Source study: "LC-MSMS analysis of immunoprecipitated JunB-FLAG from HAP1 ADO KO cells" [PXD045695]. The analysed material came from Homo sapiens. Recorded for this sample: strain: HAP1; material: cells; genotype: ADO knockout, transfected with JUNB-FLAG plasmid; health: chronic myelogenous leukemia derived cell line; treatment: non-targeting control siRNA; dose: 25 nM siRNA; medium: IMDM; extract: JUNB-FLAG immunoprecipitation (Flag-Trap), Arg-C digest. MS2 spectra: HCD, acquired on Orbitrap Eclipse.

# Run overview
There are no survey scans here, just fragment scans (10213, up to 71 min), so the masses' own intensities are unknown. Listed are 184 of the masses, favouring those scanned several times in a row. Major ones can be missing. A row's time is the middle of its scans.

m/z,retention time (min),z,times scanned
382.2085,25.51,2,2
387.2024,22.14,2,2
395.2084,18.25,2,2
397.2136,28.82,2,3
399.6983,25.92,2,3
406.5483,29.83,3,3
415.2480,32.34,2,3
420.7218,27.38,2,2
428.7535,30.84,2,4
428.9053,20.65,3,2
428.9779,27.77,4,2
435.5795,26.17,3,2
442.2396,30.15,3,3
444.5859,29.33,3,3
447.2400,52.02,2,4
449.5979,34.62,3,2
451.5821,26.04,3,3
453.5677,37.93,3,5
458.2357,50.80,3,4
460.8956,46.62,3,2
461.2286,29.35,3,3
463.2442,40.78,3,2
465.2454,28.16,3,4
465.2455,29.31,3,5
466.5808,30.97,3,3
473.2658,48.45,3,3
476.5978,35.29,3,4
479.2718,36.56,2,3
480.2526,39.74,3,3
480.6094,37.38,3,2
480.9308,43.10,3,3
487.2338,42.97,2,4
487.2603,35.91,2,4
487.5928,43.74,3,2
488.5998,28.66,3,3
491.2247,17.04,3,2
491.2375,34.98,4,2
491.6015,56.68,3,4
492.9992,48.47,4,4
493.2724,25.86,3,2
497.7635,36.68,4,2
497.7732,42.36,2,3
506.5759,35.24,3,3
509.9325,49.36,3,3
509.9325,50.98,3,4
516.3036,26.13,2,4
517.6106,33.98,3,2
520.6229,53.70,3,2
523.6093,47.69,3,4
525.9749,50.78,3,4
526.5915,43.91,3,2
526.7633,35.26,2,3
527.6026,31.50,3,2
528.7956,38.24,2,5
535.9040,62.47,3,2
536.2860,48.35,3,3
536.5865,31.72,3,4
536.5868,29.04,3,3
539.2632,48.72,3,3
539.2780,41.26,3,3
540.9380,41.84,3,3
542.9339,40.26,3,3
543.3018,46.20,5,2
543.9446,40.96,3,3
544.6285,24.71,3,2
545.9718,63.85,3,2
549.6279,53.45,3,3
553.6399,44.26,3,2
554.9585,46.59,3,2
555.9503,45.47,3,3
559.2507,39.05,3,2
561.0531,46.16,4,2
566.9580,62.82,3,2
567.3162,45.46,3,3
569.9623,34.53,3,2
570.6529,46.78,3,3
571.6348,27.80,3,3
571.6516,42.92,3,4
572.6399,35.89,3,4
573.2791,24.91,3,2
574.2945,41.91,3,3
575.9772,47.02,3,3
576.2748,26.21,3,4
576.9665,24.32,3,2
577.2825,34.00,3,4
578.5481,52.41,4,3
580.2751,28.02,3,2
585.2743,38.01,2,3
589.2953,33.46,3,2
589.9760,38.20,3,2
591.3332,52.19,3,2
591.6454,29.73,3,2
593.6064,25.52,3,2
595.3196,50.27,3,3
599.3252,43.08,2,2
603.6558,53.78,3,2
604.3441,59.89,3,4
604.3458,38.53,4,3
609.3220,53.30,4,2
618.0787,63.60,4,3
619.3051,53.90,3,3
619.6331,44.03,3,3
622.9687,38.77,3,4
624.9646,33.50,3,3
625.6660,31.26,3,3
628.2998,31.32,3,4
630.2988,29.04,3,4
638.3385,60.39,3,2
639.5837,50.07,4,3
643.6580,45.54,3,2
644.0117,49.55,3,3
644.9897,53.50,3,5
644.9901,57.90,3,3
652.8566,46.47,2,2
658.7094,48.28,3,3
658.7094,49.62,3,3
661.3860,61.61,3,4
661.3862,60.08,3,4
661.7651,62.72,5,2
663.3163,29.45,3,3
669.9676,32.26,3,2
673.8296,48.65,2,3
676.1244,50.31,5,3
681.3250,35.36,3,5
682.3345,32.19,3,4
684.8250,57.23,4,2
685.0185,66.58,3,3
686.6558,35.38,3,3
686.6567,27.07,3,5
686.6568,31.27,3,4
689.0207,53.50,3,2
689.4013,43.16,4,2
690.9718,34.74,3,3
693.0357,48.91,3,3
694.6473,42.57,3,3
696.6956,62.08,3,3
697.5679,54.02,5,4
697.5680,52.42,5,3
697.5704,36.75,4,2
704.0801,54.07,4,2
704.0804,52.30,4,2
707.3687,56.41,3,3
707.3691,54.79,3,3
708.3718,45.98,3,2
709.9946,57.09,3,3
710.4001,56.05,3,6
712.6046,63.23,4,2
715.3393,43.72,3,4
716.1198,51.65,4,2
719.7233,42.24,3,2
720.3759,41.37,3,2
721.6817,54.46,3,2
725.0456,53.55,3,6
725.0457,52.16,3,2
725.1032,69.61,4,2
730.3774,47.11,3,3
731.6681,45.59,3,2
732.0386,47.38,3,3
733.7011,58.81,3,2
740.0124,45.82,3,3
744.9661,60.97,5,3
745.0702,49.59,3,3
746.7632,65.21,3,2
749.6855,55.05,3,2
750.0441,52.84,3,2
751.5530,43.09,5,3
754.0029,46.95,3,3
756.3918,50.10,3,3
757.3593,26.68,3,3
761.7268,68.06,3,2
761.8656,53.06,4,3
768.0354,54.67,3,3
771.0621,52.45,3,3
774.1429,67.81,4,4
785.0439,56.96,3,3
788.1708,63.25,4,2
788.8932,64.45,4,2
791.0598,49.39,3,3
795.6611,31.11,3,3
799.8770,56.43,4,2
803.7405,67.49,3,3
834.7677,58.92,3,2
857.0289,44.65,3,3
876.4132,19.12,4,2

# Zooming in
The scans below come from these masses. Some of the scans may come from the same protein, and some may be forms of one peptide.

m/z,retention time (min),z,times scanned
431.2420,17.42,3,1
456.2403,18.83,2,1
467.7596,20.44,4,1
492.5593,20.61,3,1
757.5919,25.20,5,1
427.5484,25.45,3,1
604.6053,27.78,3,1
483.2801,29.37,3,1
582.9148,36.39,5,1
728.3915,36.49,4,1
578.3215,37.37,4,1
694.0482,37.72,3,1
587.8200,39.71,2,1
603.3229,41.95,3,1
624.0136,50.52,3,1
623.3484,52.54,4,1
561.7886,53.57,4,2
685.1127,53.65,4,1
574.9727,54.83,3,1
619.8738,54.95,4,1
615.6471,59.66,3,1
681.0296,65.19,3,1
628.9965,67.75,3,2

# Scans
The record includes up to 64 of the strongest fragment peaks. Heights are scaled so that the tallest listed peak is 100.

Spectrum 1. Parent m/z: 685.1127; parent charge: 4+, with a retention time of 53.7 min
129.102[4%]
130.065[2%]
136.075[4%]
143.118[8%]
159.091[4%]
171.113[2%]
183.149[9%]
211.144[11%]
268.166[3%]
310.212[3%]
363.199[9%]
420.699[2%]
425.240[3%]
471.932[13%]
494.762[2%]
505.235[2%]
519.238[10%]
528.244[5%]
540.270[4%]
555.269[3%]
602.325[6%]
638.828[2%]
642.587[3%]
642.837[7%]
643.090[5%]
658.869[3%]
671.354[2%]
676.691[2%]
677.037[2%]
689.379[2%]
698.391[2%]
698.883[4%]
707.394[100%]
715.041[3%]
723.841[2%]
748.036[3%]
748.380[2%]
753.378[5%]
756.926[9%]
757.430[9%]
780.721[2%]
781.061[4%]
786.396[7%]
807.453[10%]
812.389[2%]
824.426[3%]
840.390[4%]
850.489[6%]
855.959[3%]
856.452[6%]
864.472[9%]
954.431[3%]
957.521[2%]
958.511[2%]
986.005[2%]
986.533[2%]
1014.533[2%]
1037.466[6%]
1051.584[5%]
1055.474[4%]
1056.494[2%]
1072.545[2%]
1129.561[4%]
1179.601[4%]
Best match: GLPLVDDGGWNTVPISKGSRPIDTSR
Conf.: 99%
Close rivals: -
Protein: Eukaryotic translation initiation factor 4 gamma 1 (EIF4G1, Q04637)
Peaks accounted for:
a(2): 143.12
imm(W): 159.09
b(2): 171.11
internal LP-28: 183.15
internal LP: 211.14
b(3): 268.17
internal PLV: 310.21
y(3): 363.20
internal PLVD: 425.24
y(13)^3+: 471.93
y(9)^2+: 494.76
internal PLVDD: 540.27
y(11)^2+: 602.33
y(24)^4+: 642.59
y(24)^4+ isotope: 642.84
y(24)^4+ 2nd isotope: 643.09
y(12)^2+: 658.87
y(19)^3+: 676.69
y(13)-18^2+: 698.39
y(13)-17^2+: 698.88
y(13)^2+: 707.39
y(20)^3+: 715.04
y(21)^3+: 753.38
y(14)^2+: 756.93
y(14)^2+ isotope: 757.43
y(22)^3+: 786.40
y(15)^2+: 807.45
y(16)-17^2+: 855.96
y(24)^3+: 856.45
y(16)^2+: 864.47
y(17)^2+: 957.52
y(19)^2+: 1014.53
y(21)^2+: 1129.56
b(23)-17^2+: 1179.60

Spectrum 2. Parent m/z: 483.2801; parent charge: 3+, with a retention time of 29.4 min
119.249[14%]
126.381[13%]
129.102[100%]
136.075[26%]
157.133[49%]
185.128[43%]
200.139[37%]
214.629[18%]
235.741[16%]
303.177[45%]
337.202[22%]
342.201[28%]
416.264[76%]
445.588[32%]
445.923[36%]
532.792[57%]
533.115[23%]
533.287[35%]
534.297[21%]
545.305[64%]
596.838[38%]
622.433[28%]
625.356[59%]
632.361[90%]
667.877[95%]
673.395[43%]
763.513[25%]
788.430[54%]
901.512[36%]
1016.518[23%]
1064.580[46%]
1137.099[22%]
Best match: LAAKYLDKELAGR
Conf.: 99%
Close rivals: -
Protein: Golgi-associated PDZ and coiled-coil motif-containing protein (GOPC, Q9HD26)
Peaks accounted for:
imm(Y): 136.08
a(2): 157.13
b(2): 185.13
internal AK: 200.14
y(3): 303.18
y(6)^2+: 337.20
y(4): 416.26
y(12)^3+: 445.59
y(12)^3+ isotope: 445.92
y(9)^2+: 532.79
y(5): 545.31
y(10)^2+: 596.84
y(11)^2+: 632.36
y(12)^2+: 667.88
y(6): 673.40
y(7): 788.43
y(8): 901.51
y(9): 1064.58

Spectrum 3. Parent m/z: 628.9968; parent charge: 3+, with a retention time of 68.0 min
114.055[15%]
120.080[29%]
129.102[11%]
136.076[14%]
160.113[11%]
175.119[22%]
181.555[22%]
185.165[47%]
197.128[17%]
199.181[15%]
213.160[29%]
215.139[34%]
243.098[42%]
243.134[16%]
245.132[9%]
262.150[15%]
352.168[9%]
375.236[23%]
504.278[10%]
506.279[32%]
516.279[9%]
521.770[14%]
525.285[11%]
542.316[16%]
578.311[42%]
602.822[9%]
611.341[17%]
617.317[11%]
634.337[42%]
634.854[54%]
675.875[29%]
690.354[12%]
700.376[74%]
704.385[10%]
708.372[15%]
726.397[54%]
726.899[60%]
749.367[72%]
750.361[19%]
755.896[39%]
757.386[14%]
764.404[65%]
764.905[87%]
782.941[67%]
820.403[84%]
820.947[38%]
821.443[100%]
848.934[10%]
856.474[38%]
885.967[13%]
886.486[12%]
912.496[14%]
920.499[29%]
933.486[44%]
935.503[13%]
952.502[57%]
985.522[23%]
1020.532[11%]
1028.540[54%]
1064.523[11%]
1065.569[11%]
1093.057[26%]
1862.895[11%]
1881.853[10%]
Best match: FTMKTVLMLADQMISR
Conf.: 99%
Close rivals: -
Protein: Casein kinase I isoform alpha (CSNK1A1, P48729) (or a close relative)
Peaks accounted for:
imm(F): 120.08
y(1): 175.12
y(4)-17^2+: 245.13
y(2): 262.15
a(3): 352.17
y(3): 375.24
y(4): 506.28
y(5)-17: 617.32
y(5): 634.34
b(12)^2+: 690.35
b(6): 708.37
y(6): 749.37
y(7): 820.40
b(7): 821.44
y(8): 933.49
b(8): 952.50
y(9): 1064.52
b(9): 1065.57

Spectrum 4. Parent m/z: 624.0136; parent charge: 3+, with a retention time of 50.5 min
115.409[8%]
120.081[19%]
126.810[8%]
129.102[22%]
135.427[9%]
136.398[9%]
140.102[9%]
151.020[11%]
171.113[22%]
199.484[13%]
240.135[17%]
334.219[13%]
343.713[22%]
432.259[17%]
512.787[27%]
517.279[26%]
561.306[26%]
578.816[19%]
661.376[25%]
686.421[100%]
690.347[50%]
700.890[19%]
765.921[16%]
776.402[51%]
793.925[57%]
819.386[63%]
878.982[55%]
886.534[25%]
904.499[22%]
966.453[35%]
Best match: LGLGEGAEEKSIPTLISR
Conf.: 90%
Close rivals: -
Protein: Regulator of chromosome condensation (RCC1, P18754)
Peaks accounted for:
b(2): 171.11
y(6)^2+: 343.71
y(6): 686.42
y(13)^2+: 700.89
y(15)^2+: 793.93
y(17)^2+: 878.98
y(8): 886.53
Likely also present: LRDLYDKFEEELGSR (3+), giving y(4) 432.26, y(6) 690.35, y(7) 819.39, y(8) 966.45

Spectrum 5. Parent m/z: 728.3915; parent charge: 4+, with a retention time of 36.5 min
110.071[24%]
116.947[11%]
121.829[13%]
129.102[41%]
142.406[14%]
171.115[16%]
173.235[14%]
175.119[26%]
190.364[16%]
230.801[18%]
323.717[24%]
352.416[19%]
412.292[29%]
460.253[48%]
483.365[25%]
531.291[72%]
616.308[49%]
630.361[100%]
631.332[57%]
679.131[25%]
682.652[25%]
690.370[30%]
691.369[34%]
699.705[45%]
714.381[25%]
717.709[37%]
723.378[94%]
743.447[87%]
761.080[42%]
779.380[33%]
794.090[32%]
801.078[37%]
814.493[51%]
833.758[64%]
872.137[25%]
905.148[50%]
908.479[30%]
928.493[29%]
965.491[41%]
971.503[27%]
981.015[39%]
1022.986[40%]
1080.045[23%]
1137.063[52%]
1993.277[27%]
Best match: KAVIVKNIDDGTSDRPYSHALVAGIDR
Conf.: 90%
Close rivals: -
Protein: Large ribosomal subunit protein eL27 (RPL27, P61353)
Peaks accounted for:
imm(H): 110.07
internal AV: 171.12
y(1): 175.12
b(4): 412.29
y(4): 460.25
y(5): 531.29
y(6): 630.36
b(19)^3+: 699.71
b(20)^3+: 723.38
y(7): 743.45
b(21)^3+: 761.08
b(22)^3+: 794.09
y(8): 814.49
y(23)^3+: 833.76
b(17)-17^2+: 928.49
y(18)^2+: 965.49
b(18)-18^2+: 971.50
y(19)^2+: 1022.99

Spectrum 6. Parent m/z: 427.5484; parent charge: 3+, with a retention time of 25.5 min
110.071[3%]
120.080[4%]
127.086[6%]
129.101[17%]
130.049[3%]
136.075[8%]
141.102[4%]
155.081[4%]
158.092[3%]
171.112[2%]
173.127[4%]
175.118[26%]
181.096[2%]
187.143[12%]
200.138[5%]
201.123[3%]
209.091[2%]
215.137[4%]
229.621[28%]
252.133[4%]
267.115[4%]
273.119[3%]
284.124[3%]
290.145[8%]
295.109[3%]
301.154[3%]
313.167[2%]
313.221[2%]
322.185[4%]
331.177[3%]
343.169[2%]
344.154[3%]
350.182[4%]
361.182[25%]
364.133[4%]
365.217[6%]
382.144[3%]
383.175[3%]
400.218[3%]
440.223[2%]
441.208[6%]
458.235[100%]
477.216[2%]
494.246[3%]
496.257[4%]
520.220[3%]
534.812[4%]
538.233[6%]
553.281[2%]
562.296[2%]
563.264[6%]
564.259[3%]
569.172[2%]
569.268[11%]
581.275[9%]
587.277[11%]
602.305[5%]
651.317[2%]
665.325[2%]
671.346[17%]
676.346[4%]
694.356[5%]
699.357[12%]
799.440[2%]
Best match: AKMYSIEPADR
Conf.: 99%
Close rivals: -
Protein: Ubiquitin-like modifier-activating enzyme 6 (UBA6, A0AVT1)
Peaks accounted for:
imm(Y): 136.08
y(1)-17: 158.09
internal SI-28: 173.13
y(1): 175.12
y(3)^2+: 181.10
b(2): 200.14
internal SI: 201.12
y(4)^2+: 229.62
internal MY-28: 267.12
y(2)-17: 273.12
internal PAD: 284.12
y(2): 290.15
internal MY: 295.11
b(3)-18: 313.17
b(3): 331.18
y(3)-18: 343.17
y(3)-17: 344.15
y(3): 361.18
internal MYS-18: 364.13
internal MYS: 382.14
y(4)-18: 440.22
y(4)-17: 441.21
y(4): 458.24
b(4)-17: 477.22
b(4): 494.25
b(9)^2+: 496.26
a(5): 553.28
b(5)-18: 563.26
y(5)-18: 569.27
b(5): 581.28
y(5): 587.28
b(6)-18: 676.35
b(6): 694.36

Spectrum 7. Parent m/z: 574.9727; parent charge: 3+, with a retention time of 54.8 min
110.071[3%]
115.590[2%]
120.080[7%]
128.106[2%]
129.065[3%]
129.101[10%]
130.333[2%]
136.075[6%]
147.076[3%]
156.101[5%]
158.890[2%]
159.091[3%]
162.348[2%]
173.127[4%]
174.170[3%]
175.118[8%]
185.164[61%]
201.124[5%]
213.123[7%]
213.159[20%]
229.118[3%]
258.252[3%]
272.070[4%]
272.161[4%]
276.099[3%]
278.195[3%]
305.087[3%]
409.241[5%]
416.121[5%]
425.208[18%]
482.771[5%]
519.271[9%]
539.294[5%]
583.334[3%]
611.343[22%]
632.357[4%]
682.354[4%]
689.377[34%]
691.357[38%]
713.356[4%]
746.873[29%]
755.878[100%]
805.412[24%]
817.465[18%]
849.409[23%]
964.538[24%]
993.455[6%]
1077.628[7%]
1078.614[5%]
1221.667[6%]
Best match: LVEC(cam)GSLFKGIC(cam)ALR
Conf.: 99%
Close rivals: -
Protein: Plexin-B2 (PLXNB2, O15031)
Peaks accounted for:
imm(F): 120.08
internal SL-28: 173.13
y(1): 175.12
a(2): 185.16
internal SL: 201.12
b(2): 213.16
internal VE: 229.12
y(7)^2+: 409.24
y(8)^2+: 482.77
y(4): 519.27
y(11)^2+: 611.34
y(5): 632.36
y(12)-18^2+: 682.35
y(6): 689.38
y(12)^2+: 691.36
y(13)-18^2+: 746.87
y(13)^2+: 755.88
y(14)^2+: 805.41
y(7): 817.47
y(8): 964.54
y(9): 1077.63
y(11): 1221.67

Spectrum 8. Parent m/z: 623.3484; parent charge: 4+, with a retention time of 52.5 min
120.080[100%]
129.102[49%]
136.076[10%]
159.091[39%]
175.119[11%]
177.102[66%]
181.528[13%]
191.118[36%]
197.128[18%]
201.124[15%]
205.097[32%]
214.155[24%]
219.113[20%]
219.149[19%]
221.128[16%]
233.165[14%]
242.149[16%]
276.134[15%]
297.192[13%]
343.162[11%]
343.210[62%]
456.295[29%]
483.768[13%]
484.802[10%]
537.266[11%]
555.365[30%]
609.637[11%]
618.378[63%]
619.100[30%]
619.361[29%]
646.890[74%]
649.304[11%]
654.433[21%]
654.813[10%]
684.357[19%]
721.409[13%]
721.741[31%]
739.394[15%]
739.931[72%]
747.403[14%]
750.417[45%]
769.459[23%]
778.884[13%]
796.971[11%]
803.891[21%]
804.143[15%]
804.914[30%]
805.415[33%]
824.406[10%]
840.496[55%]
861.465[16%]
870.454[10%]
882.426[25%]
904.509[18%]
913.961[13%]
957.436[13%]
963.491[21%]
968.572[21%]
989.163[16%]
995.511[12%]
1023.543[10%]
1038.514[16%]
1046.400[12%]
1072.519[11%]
Best match: QLSPEKSEIWGPGLKADVVLPAR
Conf.: 99%
Close rivals: -
Protein: Protein O-glucosyltransferase 2 (POGLUT2, Q6UW63)
Peaks accounted for:
imm(W): 159.09
y(1): 175.12
internal LS: 201.12
a(2): 214.16
b(2): 242.15
y(3): 343.21
y(4): 456.30
y(9)^2+: 484.80
b(5)-18: 537.27
y(5): 555.37
y(12)^2+: 618.38
parent-17^4+: 619.10
y(13)^2+: 646.89
y(6): 654.43
internal PEKSEI: 684.36
y(20)^3+: 721.41
y(20)^3+ isotope: 721.74
y(14)^2+: 739.93
y(21)^3+: 750.42
y(7): 769.46
y(8): 840.50
b(16)^2+: 861.47
b(8)-17: 882.43
y(17)^2+: 904.51
b(9)-17: 995.51

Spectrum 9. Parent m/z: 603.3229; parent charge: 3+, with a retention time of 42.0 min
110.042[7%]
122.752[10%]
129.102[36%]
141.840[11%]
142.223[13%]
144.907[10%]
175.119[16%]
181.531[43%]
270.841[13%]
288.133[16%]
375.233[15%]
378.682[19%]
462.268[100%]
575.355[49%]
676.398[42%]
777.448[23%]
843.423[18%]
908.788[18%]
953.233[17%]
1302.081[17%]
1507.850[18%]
Best match: IKTWQADTSTTLSSIR
Conf.: 90%
Close rivals: -
Protein: Protein mono-ADP-ribosyltransferase PARP14 (PARP14, Q460N5)
Peaks accounted for:
y(1): 175.12
internal TW: 288.13
y(3): 375.23
y(4): 462.27
y(5): 575.36
y(6): 676.40
y(7): 777.45
b(7): 843.42

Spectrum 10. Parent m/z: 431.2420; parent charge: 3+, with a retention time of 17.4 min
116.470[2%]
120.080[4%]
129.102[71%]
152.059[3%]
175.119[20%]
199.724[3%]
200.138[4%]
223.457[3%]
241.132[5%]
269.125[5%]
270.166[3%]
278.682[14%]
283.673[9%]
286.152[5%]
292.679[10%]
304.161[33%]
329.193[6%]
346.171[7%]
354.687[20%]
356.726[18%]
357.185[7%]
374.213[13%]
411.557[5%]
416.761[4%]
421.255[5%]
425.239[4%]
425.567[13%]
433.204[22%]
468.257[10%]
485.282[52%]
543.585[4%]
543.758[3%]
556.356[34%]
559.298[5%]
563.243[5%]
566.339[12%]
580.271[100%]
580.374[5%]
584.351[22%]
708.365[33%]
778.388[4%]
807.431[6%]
Best match: REAKVKFEER
Conf.: 99%
Close rivals: -
Protein: Large ribosomal subunit protein eL27 (RPL27, P61353)
Peaks accounted for:
imm(F): 120.08
y(1): 175.12
internal AK: 200.14
b(2)-17: 269.13
b(5)-18^2+: 283.67
b(2): 286.15
b(5)^2+: 292.68
y(2): 304.16
a(3): 329.19
y(5)-17^2+: 346.17
y(5)^2+: 354.69
b(6)^2+: 356.73
b(3): 357.19
b(7)-18^2+: 421.26
parent-18^3+: 425.24
parent-17^3+: 425.57
y(3): 433.20
b(4)-17: 468.26
b(4): 485.28
a(5): 556.36
b(9)^2+: 559.30
y(4)-17: 563.24
b(5)-18: 566.34
y(4): 580.27
b(5): 584.35
y(5): 708.37
y(6): 807.43

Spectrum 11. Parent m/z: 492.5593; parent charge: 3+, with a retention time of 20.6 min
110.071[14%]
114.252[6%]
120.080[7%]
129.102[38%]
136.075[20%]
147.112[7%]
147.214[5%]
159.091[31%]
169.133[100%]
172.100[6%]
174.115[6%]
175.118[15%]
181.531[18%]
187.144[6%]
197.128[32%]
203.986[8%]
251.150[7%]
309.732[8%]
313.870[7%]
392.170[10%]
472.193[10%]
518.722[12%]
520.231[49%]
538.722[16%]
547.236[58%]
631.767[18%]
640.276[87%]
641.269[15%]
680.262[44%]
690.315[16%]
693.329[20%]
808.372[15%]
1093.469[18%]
Best match: PVWGGGNKC(cam)GAC(cam)GR
Conf.: 99%
Close rivals: -
Protein: Cysteine and glycine-rich protein 2 (CSRP2, Q16527)
Peaks accounted for:
imm(W): 159.09
a(2): 169.13
y(1): 175.12
b(2): 197.13
y(3): 392.17
y(10)^2+: 518.72
y(5): 520.23
y(11)-17^2+: 538.72
y(11)^2+: 547.24
y(12)-17^2+: 631.77
y(12)^2+: 640.28
y(6): 680.26
y(11): 1093.47

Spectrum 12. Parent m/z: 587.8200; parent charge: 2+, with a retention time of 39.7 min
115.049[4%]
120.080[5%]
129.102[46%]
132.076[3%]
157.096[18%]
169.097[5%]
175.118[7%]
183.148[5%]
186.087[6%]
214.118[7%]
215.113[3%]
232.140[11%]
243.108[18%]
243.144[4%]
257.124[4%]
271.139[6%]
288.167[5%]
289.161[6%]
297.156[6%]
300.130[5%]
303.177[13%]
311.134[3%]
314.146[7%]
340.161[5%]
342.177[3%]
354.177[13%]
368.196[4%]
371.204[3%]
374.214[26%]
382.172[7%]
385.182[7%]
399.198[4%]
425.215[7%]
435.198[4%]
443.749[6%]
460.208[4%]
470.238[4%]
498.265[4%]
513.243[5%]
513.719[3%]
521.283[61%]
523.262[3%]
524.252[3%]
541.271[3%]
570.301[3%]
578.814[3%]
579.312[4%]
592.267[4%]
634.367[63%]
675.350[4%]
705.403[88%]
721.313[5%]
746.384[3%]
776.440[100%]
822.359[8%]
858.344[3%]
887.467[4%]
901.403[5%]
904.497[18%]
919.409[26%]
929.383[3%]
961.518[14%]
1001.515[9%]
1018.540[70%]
Best match: GVGGQAALFAAGR
Conf.: 99%
Close rivals: -
Protein: SCRIB overlapping open reading frame protein (SCRIB, C0HLS1)
Peaks accounted for:
internal GG: 115.05
imm(F): 120.08
a(2): 129.10
b(2): 157.10
y(1): 175.12
internal GQ: 186.09
b(3): 214.12
y(2)-17: 215.11
y(2): 232.14
internal GGQ: 243.11
a(4): 243.14
internal GQA: 257.12
b(4): 271.14
y(3): 303.18
internal GGQA: 314.15
internal VGGQ: 342.18
a(5): 371.20
y(4): 374.21
b(5)-17: 382.17
b(5): 399.20
b(6): 470.24
y(5): 521.28
b(7)-18: 523.26
b(7): 541.27
parent-18^2+: 578.81
parent-18^2+ isotope: 579.31
y(6): 634.37
y(7): 705.40
y(8): 776.44
y(9)-17: 887.47
y(9): 904.50
y(10): 961.52
y(11)-17: 1001.52
y(11): 1018.54
Likely also present: FSALQQAVPTESTDNR (3+), giving y(2) 289.16, y(5) 592.27, y(6) 721.31, b(7) 746.38, y(7) 822.36, y(8) 919.41

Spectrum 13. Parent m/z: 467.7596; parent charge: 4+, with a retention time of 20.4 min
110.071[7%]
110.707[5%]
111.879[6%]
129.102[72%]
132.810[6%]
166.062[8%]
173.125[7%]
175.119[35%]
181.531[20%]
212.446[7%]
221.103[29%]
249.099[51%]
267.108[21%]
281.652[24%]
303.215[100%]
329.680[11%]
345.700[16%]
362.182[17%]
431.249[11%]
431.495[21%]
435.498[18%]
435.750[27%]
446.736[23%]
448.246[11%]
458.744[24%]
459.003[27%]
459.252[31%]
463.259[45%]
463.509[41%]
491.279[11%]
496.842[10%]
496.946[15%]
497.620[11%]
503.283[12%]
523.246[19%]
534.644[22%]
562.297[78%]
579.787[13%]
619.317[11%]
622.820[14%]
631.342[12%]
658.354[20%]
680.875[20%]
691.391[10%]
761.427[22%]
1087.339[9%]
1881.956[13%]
Best match: EHIKVQQLMAKGSDKR
Conf.: 99%
Close rivals: -
Protein: Eukaryotic translation initiation factor 4 gamma 1 (EIF4G1, Q04637)
Peaks accounted for:
imm(H): 110.07
y(1): 175.12
b(2)-18: 249.10
b(2): 267.11
y(5)^2+: 281.65
y(2): 303.22
y(6)^2+: 345.70
b(3)-18: 362.18
y(15)^4+: 435.50
y(15)^4+ isotope: 435.75
y(8)^2+: 446.74
parent-18^4+: 463.26
parent-17^4+: 463.51
y(13)^3+: 496.95
y(9)^2+: 503.28
y(14)^3+: 534.64
y(5): 562.30
y(11)-17^2+: 622.82
y(11)^2+: 631.34
y(12)^2+: 680.88
y(7): 761.43

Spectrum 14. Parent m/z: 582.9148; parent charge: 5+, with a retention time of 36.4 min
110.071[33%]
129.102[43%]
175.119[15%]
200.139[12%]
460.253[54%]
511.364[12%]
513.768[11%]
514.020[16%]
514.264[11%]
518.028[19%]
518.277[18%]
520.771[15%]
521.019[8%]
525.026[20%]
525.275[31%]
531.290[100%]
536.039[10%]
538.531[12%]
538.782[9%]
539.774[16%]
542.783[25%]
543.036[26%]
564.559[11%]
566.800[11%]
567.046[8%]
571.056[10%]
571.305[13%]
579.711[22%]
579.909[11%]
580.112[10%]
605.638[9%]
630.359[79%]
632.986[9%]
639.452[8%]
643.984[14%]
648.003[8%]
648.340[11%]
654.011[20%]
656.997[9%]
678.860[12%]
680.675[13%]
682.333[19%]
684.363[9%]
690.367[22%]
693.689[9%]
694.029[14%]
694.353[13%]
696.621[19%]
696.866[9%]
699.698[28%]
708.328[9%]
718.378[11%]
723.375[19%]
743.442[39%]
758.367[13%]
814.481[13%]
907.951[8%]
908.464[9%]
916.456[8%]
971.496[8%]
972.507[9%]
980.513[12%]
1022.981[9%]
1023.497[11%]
The same neutral mass as scan 5, in a different charge state and at about the same time. The peaks in common include that scan's b(20)^3+, y(1), y(4), y(5), y(6), y(7), y(8) and y(19)^2+.
Best match: KAVIVKNIDDGTSDRPYSHALVAGIDR
Conf.: 99%
Close rivals: -
Protein: Large ribosomal subunit protein eL27 (RPL27, P61353)
Peaks accounted for:
imm(H): 110.07
y(1): 175.12
b(2): 200.14
y(4): 460.25
b(5): 511.36
y(5)-17: 514.26
y(5): 531.29
y(17)^3+: 605.64
y(6): 630.36
b(6): 639.45
y(18)^3+: 643.98
b(18)^3+: 654.01
y(19)^3+: 682.33
b(19)^3+: 699.70
b(20)^3+: 723.38
y(7): 743.44
y(8): 814.48
b(18)-18^2+: 971.50
b(18)^2+: 980.51
y(19)^2+: 1022.98

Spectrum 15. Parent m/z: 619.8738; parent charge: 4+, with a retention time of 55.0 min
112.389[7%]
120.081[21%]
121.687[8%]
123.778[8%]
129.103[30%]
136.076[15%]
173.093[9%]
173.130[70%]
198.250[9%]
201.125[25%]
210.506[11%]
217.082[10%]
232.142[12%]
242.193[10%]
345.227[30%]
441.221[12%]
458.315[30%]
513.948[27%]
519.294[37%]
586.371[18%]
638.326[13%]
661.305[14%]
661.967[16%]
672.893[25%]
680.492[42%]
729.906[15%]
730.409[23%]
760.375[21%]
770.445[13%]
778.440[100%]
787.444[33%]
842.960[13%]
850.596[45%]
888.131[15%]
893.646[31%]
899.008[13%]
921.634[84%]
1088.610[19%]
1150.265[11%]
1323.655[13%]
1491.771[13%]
Best match: VLRVVLLGAPNAGKSTLSNQLLGR
Conf.: 90%
Close rivals: -
Protein: GTPase Era, mitochondrial (ERAL1, O75616)
Peaks accounted for:
internal LS-28: 173.13
internal LS: 201.13
y(2): 232.14
y(3): 345.23
y(4): 458.32
y(15)^3+: 519.29
y(5): 586.37
y(13)^2+: 672.89
b(6): 680.49
y(14)^2+: 729.91
y(14)^2+ isotope: 730.41
y(15)^2+: 778.44
y(7): 787.44
b(8): 850.60
y(18)^2+: 899.01
b(9): 921.63
y(10): 1088.61

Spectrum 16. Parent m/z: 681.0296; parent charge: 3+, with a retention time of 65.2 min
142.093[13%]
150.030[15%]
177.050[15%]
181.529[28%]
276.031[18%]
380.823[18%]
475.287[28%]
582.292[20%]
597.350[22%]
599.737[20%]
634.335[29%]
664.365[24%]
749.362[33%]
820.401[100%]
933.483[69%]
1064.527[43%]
Against scan 3, this peptide measures about 156.10 Da heavier. Shared peaks include that scan's y(5), y(6), y(7), y(8) and y(9).
Best match: RFTMKTVLMLADQMISR
Conf.: 90%
Close rivals: -
Protein: Casein kinase I isoform alpha (CSNK1A1, P48729) (or a close relative)
Peaks accounted for:
y(5): 634.34
b(5): 664.37
y(6): 749.36
y(7): 820.40
y(8): 933.48
y(9): 1064.53

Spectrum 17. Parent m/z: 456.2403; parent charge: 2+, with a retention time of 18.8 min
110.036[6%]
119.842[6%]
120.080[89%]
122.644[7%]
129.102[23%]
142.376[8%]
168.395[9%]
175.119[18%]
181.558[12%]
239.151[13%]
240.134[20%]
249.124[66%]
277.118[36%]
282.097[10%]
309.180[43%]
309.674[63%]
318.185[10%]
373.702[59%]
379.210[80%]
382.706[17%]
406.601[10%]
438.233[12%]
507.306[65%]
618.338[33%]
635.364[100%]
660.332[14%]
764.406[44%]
Best match: FEQKGFR
Conf.: 99%
Close rivals: -
Protein: Nucleoside diphosphate kinase B (NME2, P22392) (or a close relative)
Peaks accounted for:
imm(F): 120.08
y(1): 175.12
a(2): 249.12
b(2): 277.12
y(5)-17^2+: 309.67
y(5)^2+: 318.19
y(6)-18^2+: 373.70
y(3): 379.21
y(6)^2+: 382.71
y(4): 507.31
y(5)-17: 618.34
y(5): 635.36
y(6): 764.41

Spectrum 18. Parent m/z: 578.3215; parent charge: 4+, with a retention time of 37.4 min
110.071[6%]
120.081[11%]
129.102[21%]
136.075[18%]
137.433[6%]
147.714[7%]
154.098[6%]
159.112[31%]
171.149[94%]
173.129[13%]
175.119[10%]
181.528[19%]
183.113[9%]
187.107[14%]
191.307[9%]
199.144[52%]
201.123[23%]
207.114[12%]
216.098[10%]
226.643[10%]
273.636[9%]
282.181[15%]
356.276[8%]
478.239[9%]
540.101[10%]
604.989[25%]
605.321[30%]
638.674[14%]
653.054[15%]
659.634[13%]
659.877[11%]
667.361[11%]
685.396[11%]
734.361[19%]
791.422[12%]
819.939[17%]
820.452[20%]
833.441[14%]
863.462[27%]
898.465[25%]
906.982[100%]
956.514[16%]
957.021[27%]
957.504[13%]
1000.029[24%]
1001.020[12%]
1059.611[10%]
Best match: VVLSVSSGGQHTVLLVKDKEQS
Conf.: 90%
Close rivals: -
Protein: Regulator of chromosome condensation (RCC1, P18754)
Peaks accounted for:
imm(H): 110.07
internal SV-28: 159.11
a(2): 171.15
internal LS-28: 173.13
internal LS-18: 183.11
internal SV: 187.11
b(2): 199.14
internal LS: 201.12
y(2)-18: 216.10
y(17)^3+: 604.99
y(17)^3+ isotope: 605.32
y(6): 734.36
y(14)^2+: 791.42
y(15)^2+: 819.94
y(7): 833.44
y(16)^2+: 863.46
y(17)-17^2+: 898.47
y(17)^2+: 906.98
y(18)^2+: 956.51
y(18)^2+ isotope: 957.02
y(19)^2+: 1000.03
y(9): 1059.61

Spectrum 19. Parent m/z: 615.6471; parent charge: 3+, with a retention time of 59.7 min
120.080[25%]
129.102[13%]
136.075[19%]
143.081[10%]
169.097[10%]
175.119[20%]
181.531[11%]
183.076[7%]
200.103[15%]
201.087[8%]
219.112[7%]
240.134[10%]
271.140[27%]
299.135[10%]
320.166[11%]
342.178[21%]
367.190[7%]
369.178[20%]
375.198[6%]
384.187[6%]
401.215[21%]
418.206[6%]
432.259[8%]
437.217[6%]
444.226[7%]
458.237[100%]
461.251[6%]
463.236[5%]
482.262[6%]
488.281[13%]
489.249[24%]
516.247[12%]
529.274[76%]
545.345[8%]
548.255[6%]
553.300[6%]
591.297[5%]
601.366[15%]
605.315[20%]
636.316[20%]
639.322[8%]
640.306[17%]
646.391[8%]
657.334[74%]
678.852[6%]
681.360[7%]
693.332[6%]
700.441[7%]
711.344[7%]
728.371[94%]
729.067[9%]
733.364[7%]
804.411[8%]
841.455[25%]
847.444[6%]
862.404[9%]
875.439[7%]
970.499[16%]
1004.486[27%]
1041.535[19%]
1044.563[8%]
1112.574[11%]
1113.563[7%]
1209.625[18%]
Best match: AAQAFFPAAELAQAGPER
Conf.: 99%
Close rivals: -
Protein: SCRIB overlapping open reading frame protein (SCRIB, C0HLS1)
Peaks accounted for:
imm(F): 120.08
b(2): 143.08
internal PA: 169.10
y(1): 175.12
internal AE-18: 183.08
internal AQ: 200.10
internal AE: 201.09
internal AF: 219.11
internal PAA: 240.13
b(3): 271.14
y(6)-18^2+: 320.17
b(4): 342.18
internal PAAE: 369.18
y(3)-17: 384.19
y(3): 401.22
y(4): 458.24
a(5): 461.25
internal AFFP: 463.24
internal PAAEL: 482.26
b(5): 489.25
y(5): 529.27
internal PAAELA: 553.30
y(12)^2+: 605.32
b(6): 636.32
y(6)-18: 639.32
y(6)-17: 640.31
y(6): 657.33
y(13)^2+: 678.85
y(7)-17: 711.34
y(7): 728.37
b(7): 733.36
b(8): 804.41
y(8): 841.46
a(9): 847.44
b(9): 875.44
y(9): 970.50
b(10): 1004.49
y(10): 1041.54
y(11): 1112.57
y(12): 1209.63

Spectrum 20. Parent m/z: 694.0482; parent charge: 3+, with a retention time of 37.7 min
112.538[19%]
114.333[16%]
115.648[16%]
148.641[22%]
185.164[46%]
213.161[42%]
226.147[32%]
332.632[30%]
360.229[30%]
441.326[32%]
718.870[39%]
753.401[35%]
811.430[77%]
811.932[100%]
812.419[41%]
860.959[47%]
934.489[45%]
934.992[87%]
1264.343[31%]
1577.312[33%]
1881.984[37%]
Best match: VLFVGKGNGPHDNGIIVSTR
Conf.: 90%
Close rivals: -
Protein: Plexin-B2 (PLXNB2, O15031)
Peaks accounted for:
a(2): 185.16
b(2): 213.16
b(3): 360.23
y(14)^2+: 718.87
b(15)^2+: 753.40
y(16)^2+: 811.43
y(16)^2+ isotope: 811.93
y(17)^2+: 860.96
y(18)^2+: 934.49
y(18)^2+ isotope: 934.99

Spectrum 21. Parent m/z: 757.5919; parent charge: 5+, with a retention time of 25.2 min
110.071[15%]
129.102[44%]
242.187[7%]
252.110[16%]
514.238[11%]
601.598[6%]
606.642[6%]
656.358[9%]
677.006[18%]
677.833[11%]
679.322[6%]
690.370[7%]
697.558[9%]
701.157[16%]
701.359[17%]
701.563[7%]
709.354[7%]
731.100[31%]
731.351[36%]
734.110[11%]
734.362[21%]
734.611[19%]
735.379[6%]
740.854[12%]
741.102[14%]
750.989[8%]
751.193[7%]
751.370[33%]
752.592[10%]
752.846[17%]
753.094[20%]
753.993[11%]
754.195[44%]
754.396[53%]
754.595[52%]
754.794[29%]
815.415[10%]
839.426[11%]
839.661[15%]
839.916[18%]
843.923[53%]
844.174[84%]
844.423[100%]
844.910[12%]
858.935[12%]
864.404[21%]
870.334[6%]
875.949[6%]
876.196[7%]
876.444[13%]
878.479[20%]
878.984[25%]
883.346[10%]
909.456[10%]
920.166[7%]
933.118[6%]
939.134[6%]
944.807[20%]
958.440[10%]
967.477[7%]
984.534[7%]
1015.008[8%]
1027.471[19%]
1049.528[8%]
Best match: LGIKPESVQPHRPTTNPNTSKFAQKYGGAEKC(cam)SR
Conf.: 90%
Close rivals: -
Protein: Cysteine and glycine-rich protein 2 (CSRP2, Q16527)
Peaks accounted for:
imm(H): 110.07
y(9)^2+: 514.24
y(16)^3+: 606.64
b(18)^3+: 656.36
y(18)^3+: 677.01
y(12)^2+: 677.83
y(5): 679.32
internal PHRPTT: 690.37
y(13)^2+: 751.37
parent-18^5+: 753.99
parent-17^5+: 754.20
parent-17^5+ isotope: 754.40
parent-17^5+ 2nd isotope: 754.60
parent-17^5+ 3rd isotope: 754.79
y(14)^2+: 815.42
y(15)^2+: 858.94
y(8): 864.40
b(16)^2+: 878.48
b(16)^2+ isotope: 878.98
y(16)^2+: 909.46
y(25)^3+: 944.81
y(18)^2+: 1015.01
y(9): 1027.47
y(28)^3+: 1049.53

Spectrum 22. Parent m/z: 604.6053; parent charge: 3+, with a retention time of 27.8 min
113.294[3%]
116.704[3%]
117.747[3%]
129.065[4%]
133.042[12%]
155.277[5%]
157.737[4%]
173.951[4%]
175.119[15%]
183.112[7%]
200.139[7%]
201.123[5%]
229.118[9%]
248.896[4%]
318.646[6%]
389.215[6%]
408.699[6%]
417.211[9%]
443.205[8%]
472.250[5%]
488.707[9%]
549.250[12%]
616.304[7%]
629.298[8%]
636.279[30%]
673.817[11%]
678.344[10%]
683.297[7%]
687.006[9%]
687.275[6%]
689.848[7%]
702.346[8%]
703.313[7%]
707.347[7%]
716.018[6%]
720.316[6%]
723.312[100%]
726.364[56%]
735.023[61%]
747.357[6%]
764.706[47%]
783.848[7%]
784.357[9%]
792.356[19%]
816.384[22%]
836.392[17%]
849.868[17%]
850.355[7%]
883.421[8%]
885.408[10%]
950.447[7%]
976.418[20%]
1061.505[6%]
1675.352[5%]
Best match: LDSRTENC(cam)LSSC(cam)VDR
Conf.: 99%
Close rivals: -
Protein: Mitochondrial import inner membrane translocase subunit Tim8 B (TIMM8B, Q9Y5J9)
Peaks accounted for:
imm(C(cam)): 133.04
y(1): 175.12
a(2): 201.12
b(2): 229.12
y(5)^2+: 318.65
y(3): 389.22
b(7)^2+: 408.70
b(4): 472.25
b(8)^2+: 488.71
y(4): 549.25
y(5): 636.28
b(6): 702.35
y(6): 723.31
y(13)-17^2+: 783.85
y(13)^2+: 792.36
b(7): 816.38
y(7): 836.39
y(14)^2+: 849.87
b(8): 976.42

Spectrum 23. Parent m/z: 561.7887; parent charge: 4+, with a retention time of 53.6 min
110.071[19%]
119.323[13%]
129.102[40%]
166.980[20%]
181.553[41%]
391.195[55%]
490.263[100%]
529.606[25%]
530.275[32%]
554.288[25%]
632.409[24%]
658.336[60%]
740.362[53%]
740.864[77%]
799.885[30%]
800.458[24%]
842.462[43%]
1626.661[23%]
Best match: RC(cam)ILDLAHQWGEFKVSER
Conf.: 90%
Close rivals: -
Protein: Branched-chain-amino-acid aminotransferase, cytosolic (BCAT1, P54687)
Peaks accounted for:
imm(H): 110.07
y(3): 391.20
y(4): 490.26
y(13)^3+: 529.61
b(9)^2+: 554.29
b(5): 658.34
b(12)^2+: 740.36
b(12)^2+ isotope: 740.86
b(7): 842.46

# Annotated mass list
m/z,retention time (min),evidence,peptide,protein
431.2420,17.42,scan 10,REAKVKFEER,RPL27
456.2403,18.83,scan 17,FEQKGFR,NME2 (or a close relative)
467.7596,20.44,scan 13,EHIKVQQLMAKGSDKR,EIF4G1
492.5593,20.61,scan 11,PVWGGGNKC(cam)GAC(cam)GR,CSRP2
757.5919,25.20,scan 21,LGIKPESVQPHRPTTNPNTSKFAQKYGGAEKC(cam)SR,CSRP2
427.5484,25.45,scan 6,AKMYSIEPADR,UBA6
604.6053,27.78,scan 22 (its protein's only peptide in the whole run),LDSRTENC(cam)LSSC(cam)VDR,TIMM8B (rests on one peptide)
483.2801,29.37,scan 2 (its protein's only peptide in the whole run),LAAKYLDKELAGR,GOPC (rests on one peptide)
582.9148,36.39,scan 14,KAVIVKNIDDGTSDRPYSHALVAGIDR,RPL27
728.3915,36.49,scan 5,KAVIVKNIDDGTSDRPYSHALVAGIDR,RPL27
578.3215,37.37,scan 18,VVLSVSSGGQHTVLLVKDKEQS,RCC1
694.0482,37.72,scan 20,VLFVGKGNGPHDNGIIVSTR,PLXNB2
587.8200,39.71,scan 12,GVGGQAALFAAGR,SCRIB
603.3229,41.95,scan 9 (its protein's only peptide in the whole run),IKTWQADTSTTLSSIR,PARP14 (rests on one peptide)
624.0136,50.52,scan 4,LGLGEGAEEKSIPTLISR,RCC1
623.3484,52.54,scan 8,QLSPEKSEIWGPGLKADVVLPAR,POGLUT2
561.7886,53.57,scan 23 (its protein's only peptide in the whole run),RC(cam)ILDLAHQWGEFKVSER,BCAT1 (rests on one peptide)
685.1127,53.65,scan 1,GLPLVDDGGWNTVPISKGSRPIDTSR,EIF4G1
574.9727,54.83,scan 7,LVEC(cam)GSLFKGIC(cam)ALR,PLXNB2
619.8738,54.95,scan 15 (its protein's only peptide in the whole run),VLRVVLLGAPNAGKSTLSNQLLGR,ERAL1 (rests on one peptide)
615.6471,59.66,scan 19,AAQAFFPAAELAQAGPER,SCRIB
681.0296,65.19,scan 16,RFTMKTVLMLADQMISR,CSNK1A1 (or a close relative)
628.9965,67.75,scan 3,FTMKTVLMLADQMISR,CSNK1A1 (or a close relative)

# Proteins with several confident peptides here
- Scans 1 and 13: 2 peptides of Eukaryotic translation initiation factor 4 gamma 1 (EIF4G1, Q04637). These scans cover residues 1016-1031 and 1043-1068 of its 1599 residues.
- Scans 3 and 16: 2 peptides of Casein kinase I isoform alpha (CSNK1A1, P48729). These scans cover residues 107-123 of its 337 residues. Each could also come from a close relative.
- Scans 4 and 18: 2 peptides of Regulator of chromosome condensation (RCC1, P18754). These scans cover residues 326-343 and 400-421 of its 421 residues.
- Scans 5, 10 and 14: 2 peptides of Large ribosomal subunit protein eL27 (RPL27, P61353). These scans cover residues 22-48 and 112-121 of its 136 residues.
- Scans 7 and 20: 2 peptides of Plexin-B2 (PLXNB2, O15031). These scans cover residues 109-123 and 167-186 of its 1838 residues.
- Scans 11 and 21: 2 peptides of Cysteine and glycine-rich protein 2 (CSRP2, Q16527). These scans cover residues 2-15 and 88-121 of its 193 residues.
- Scans 12 and 19: 2 peptides of SCRIB overlapping open reading frame protein (SCRIB, C0HLS1). These scans cover residues 40-52 and 76-93 of its 120 residues.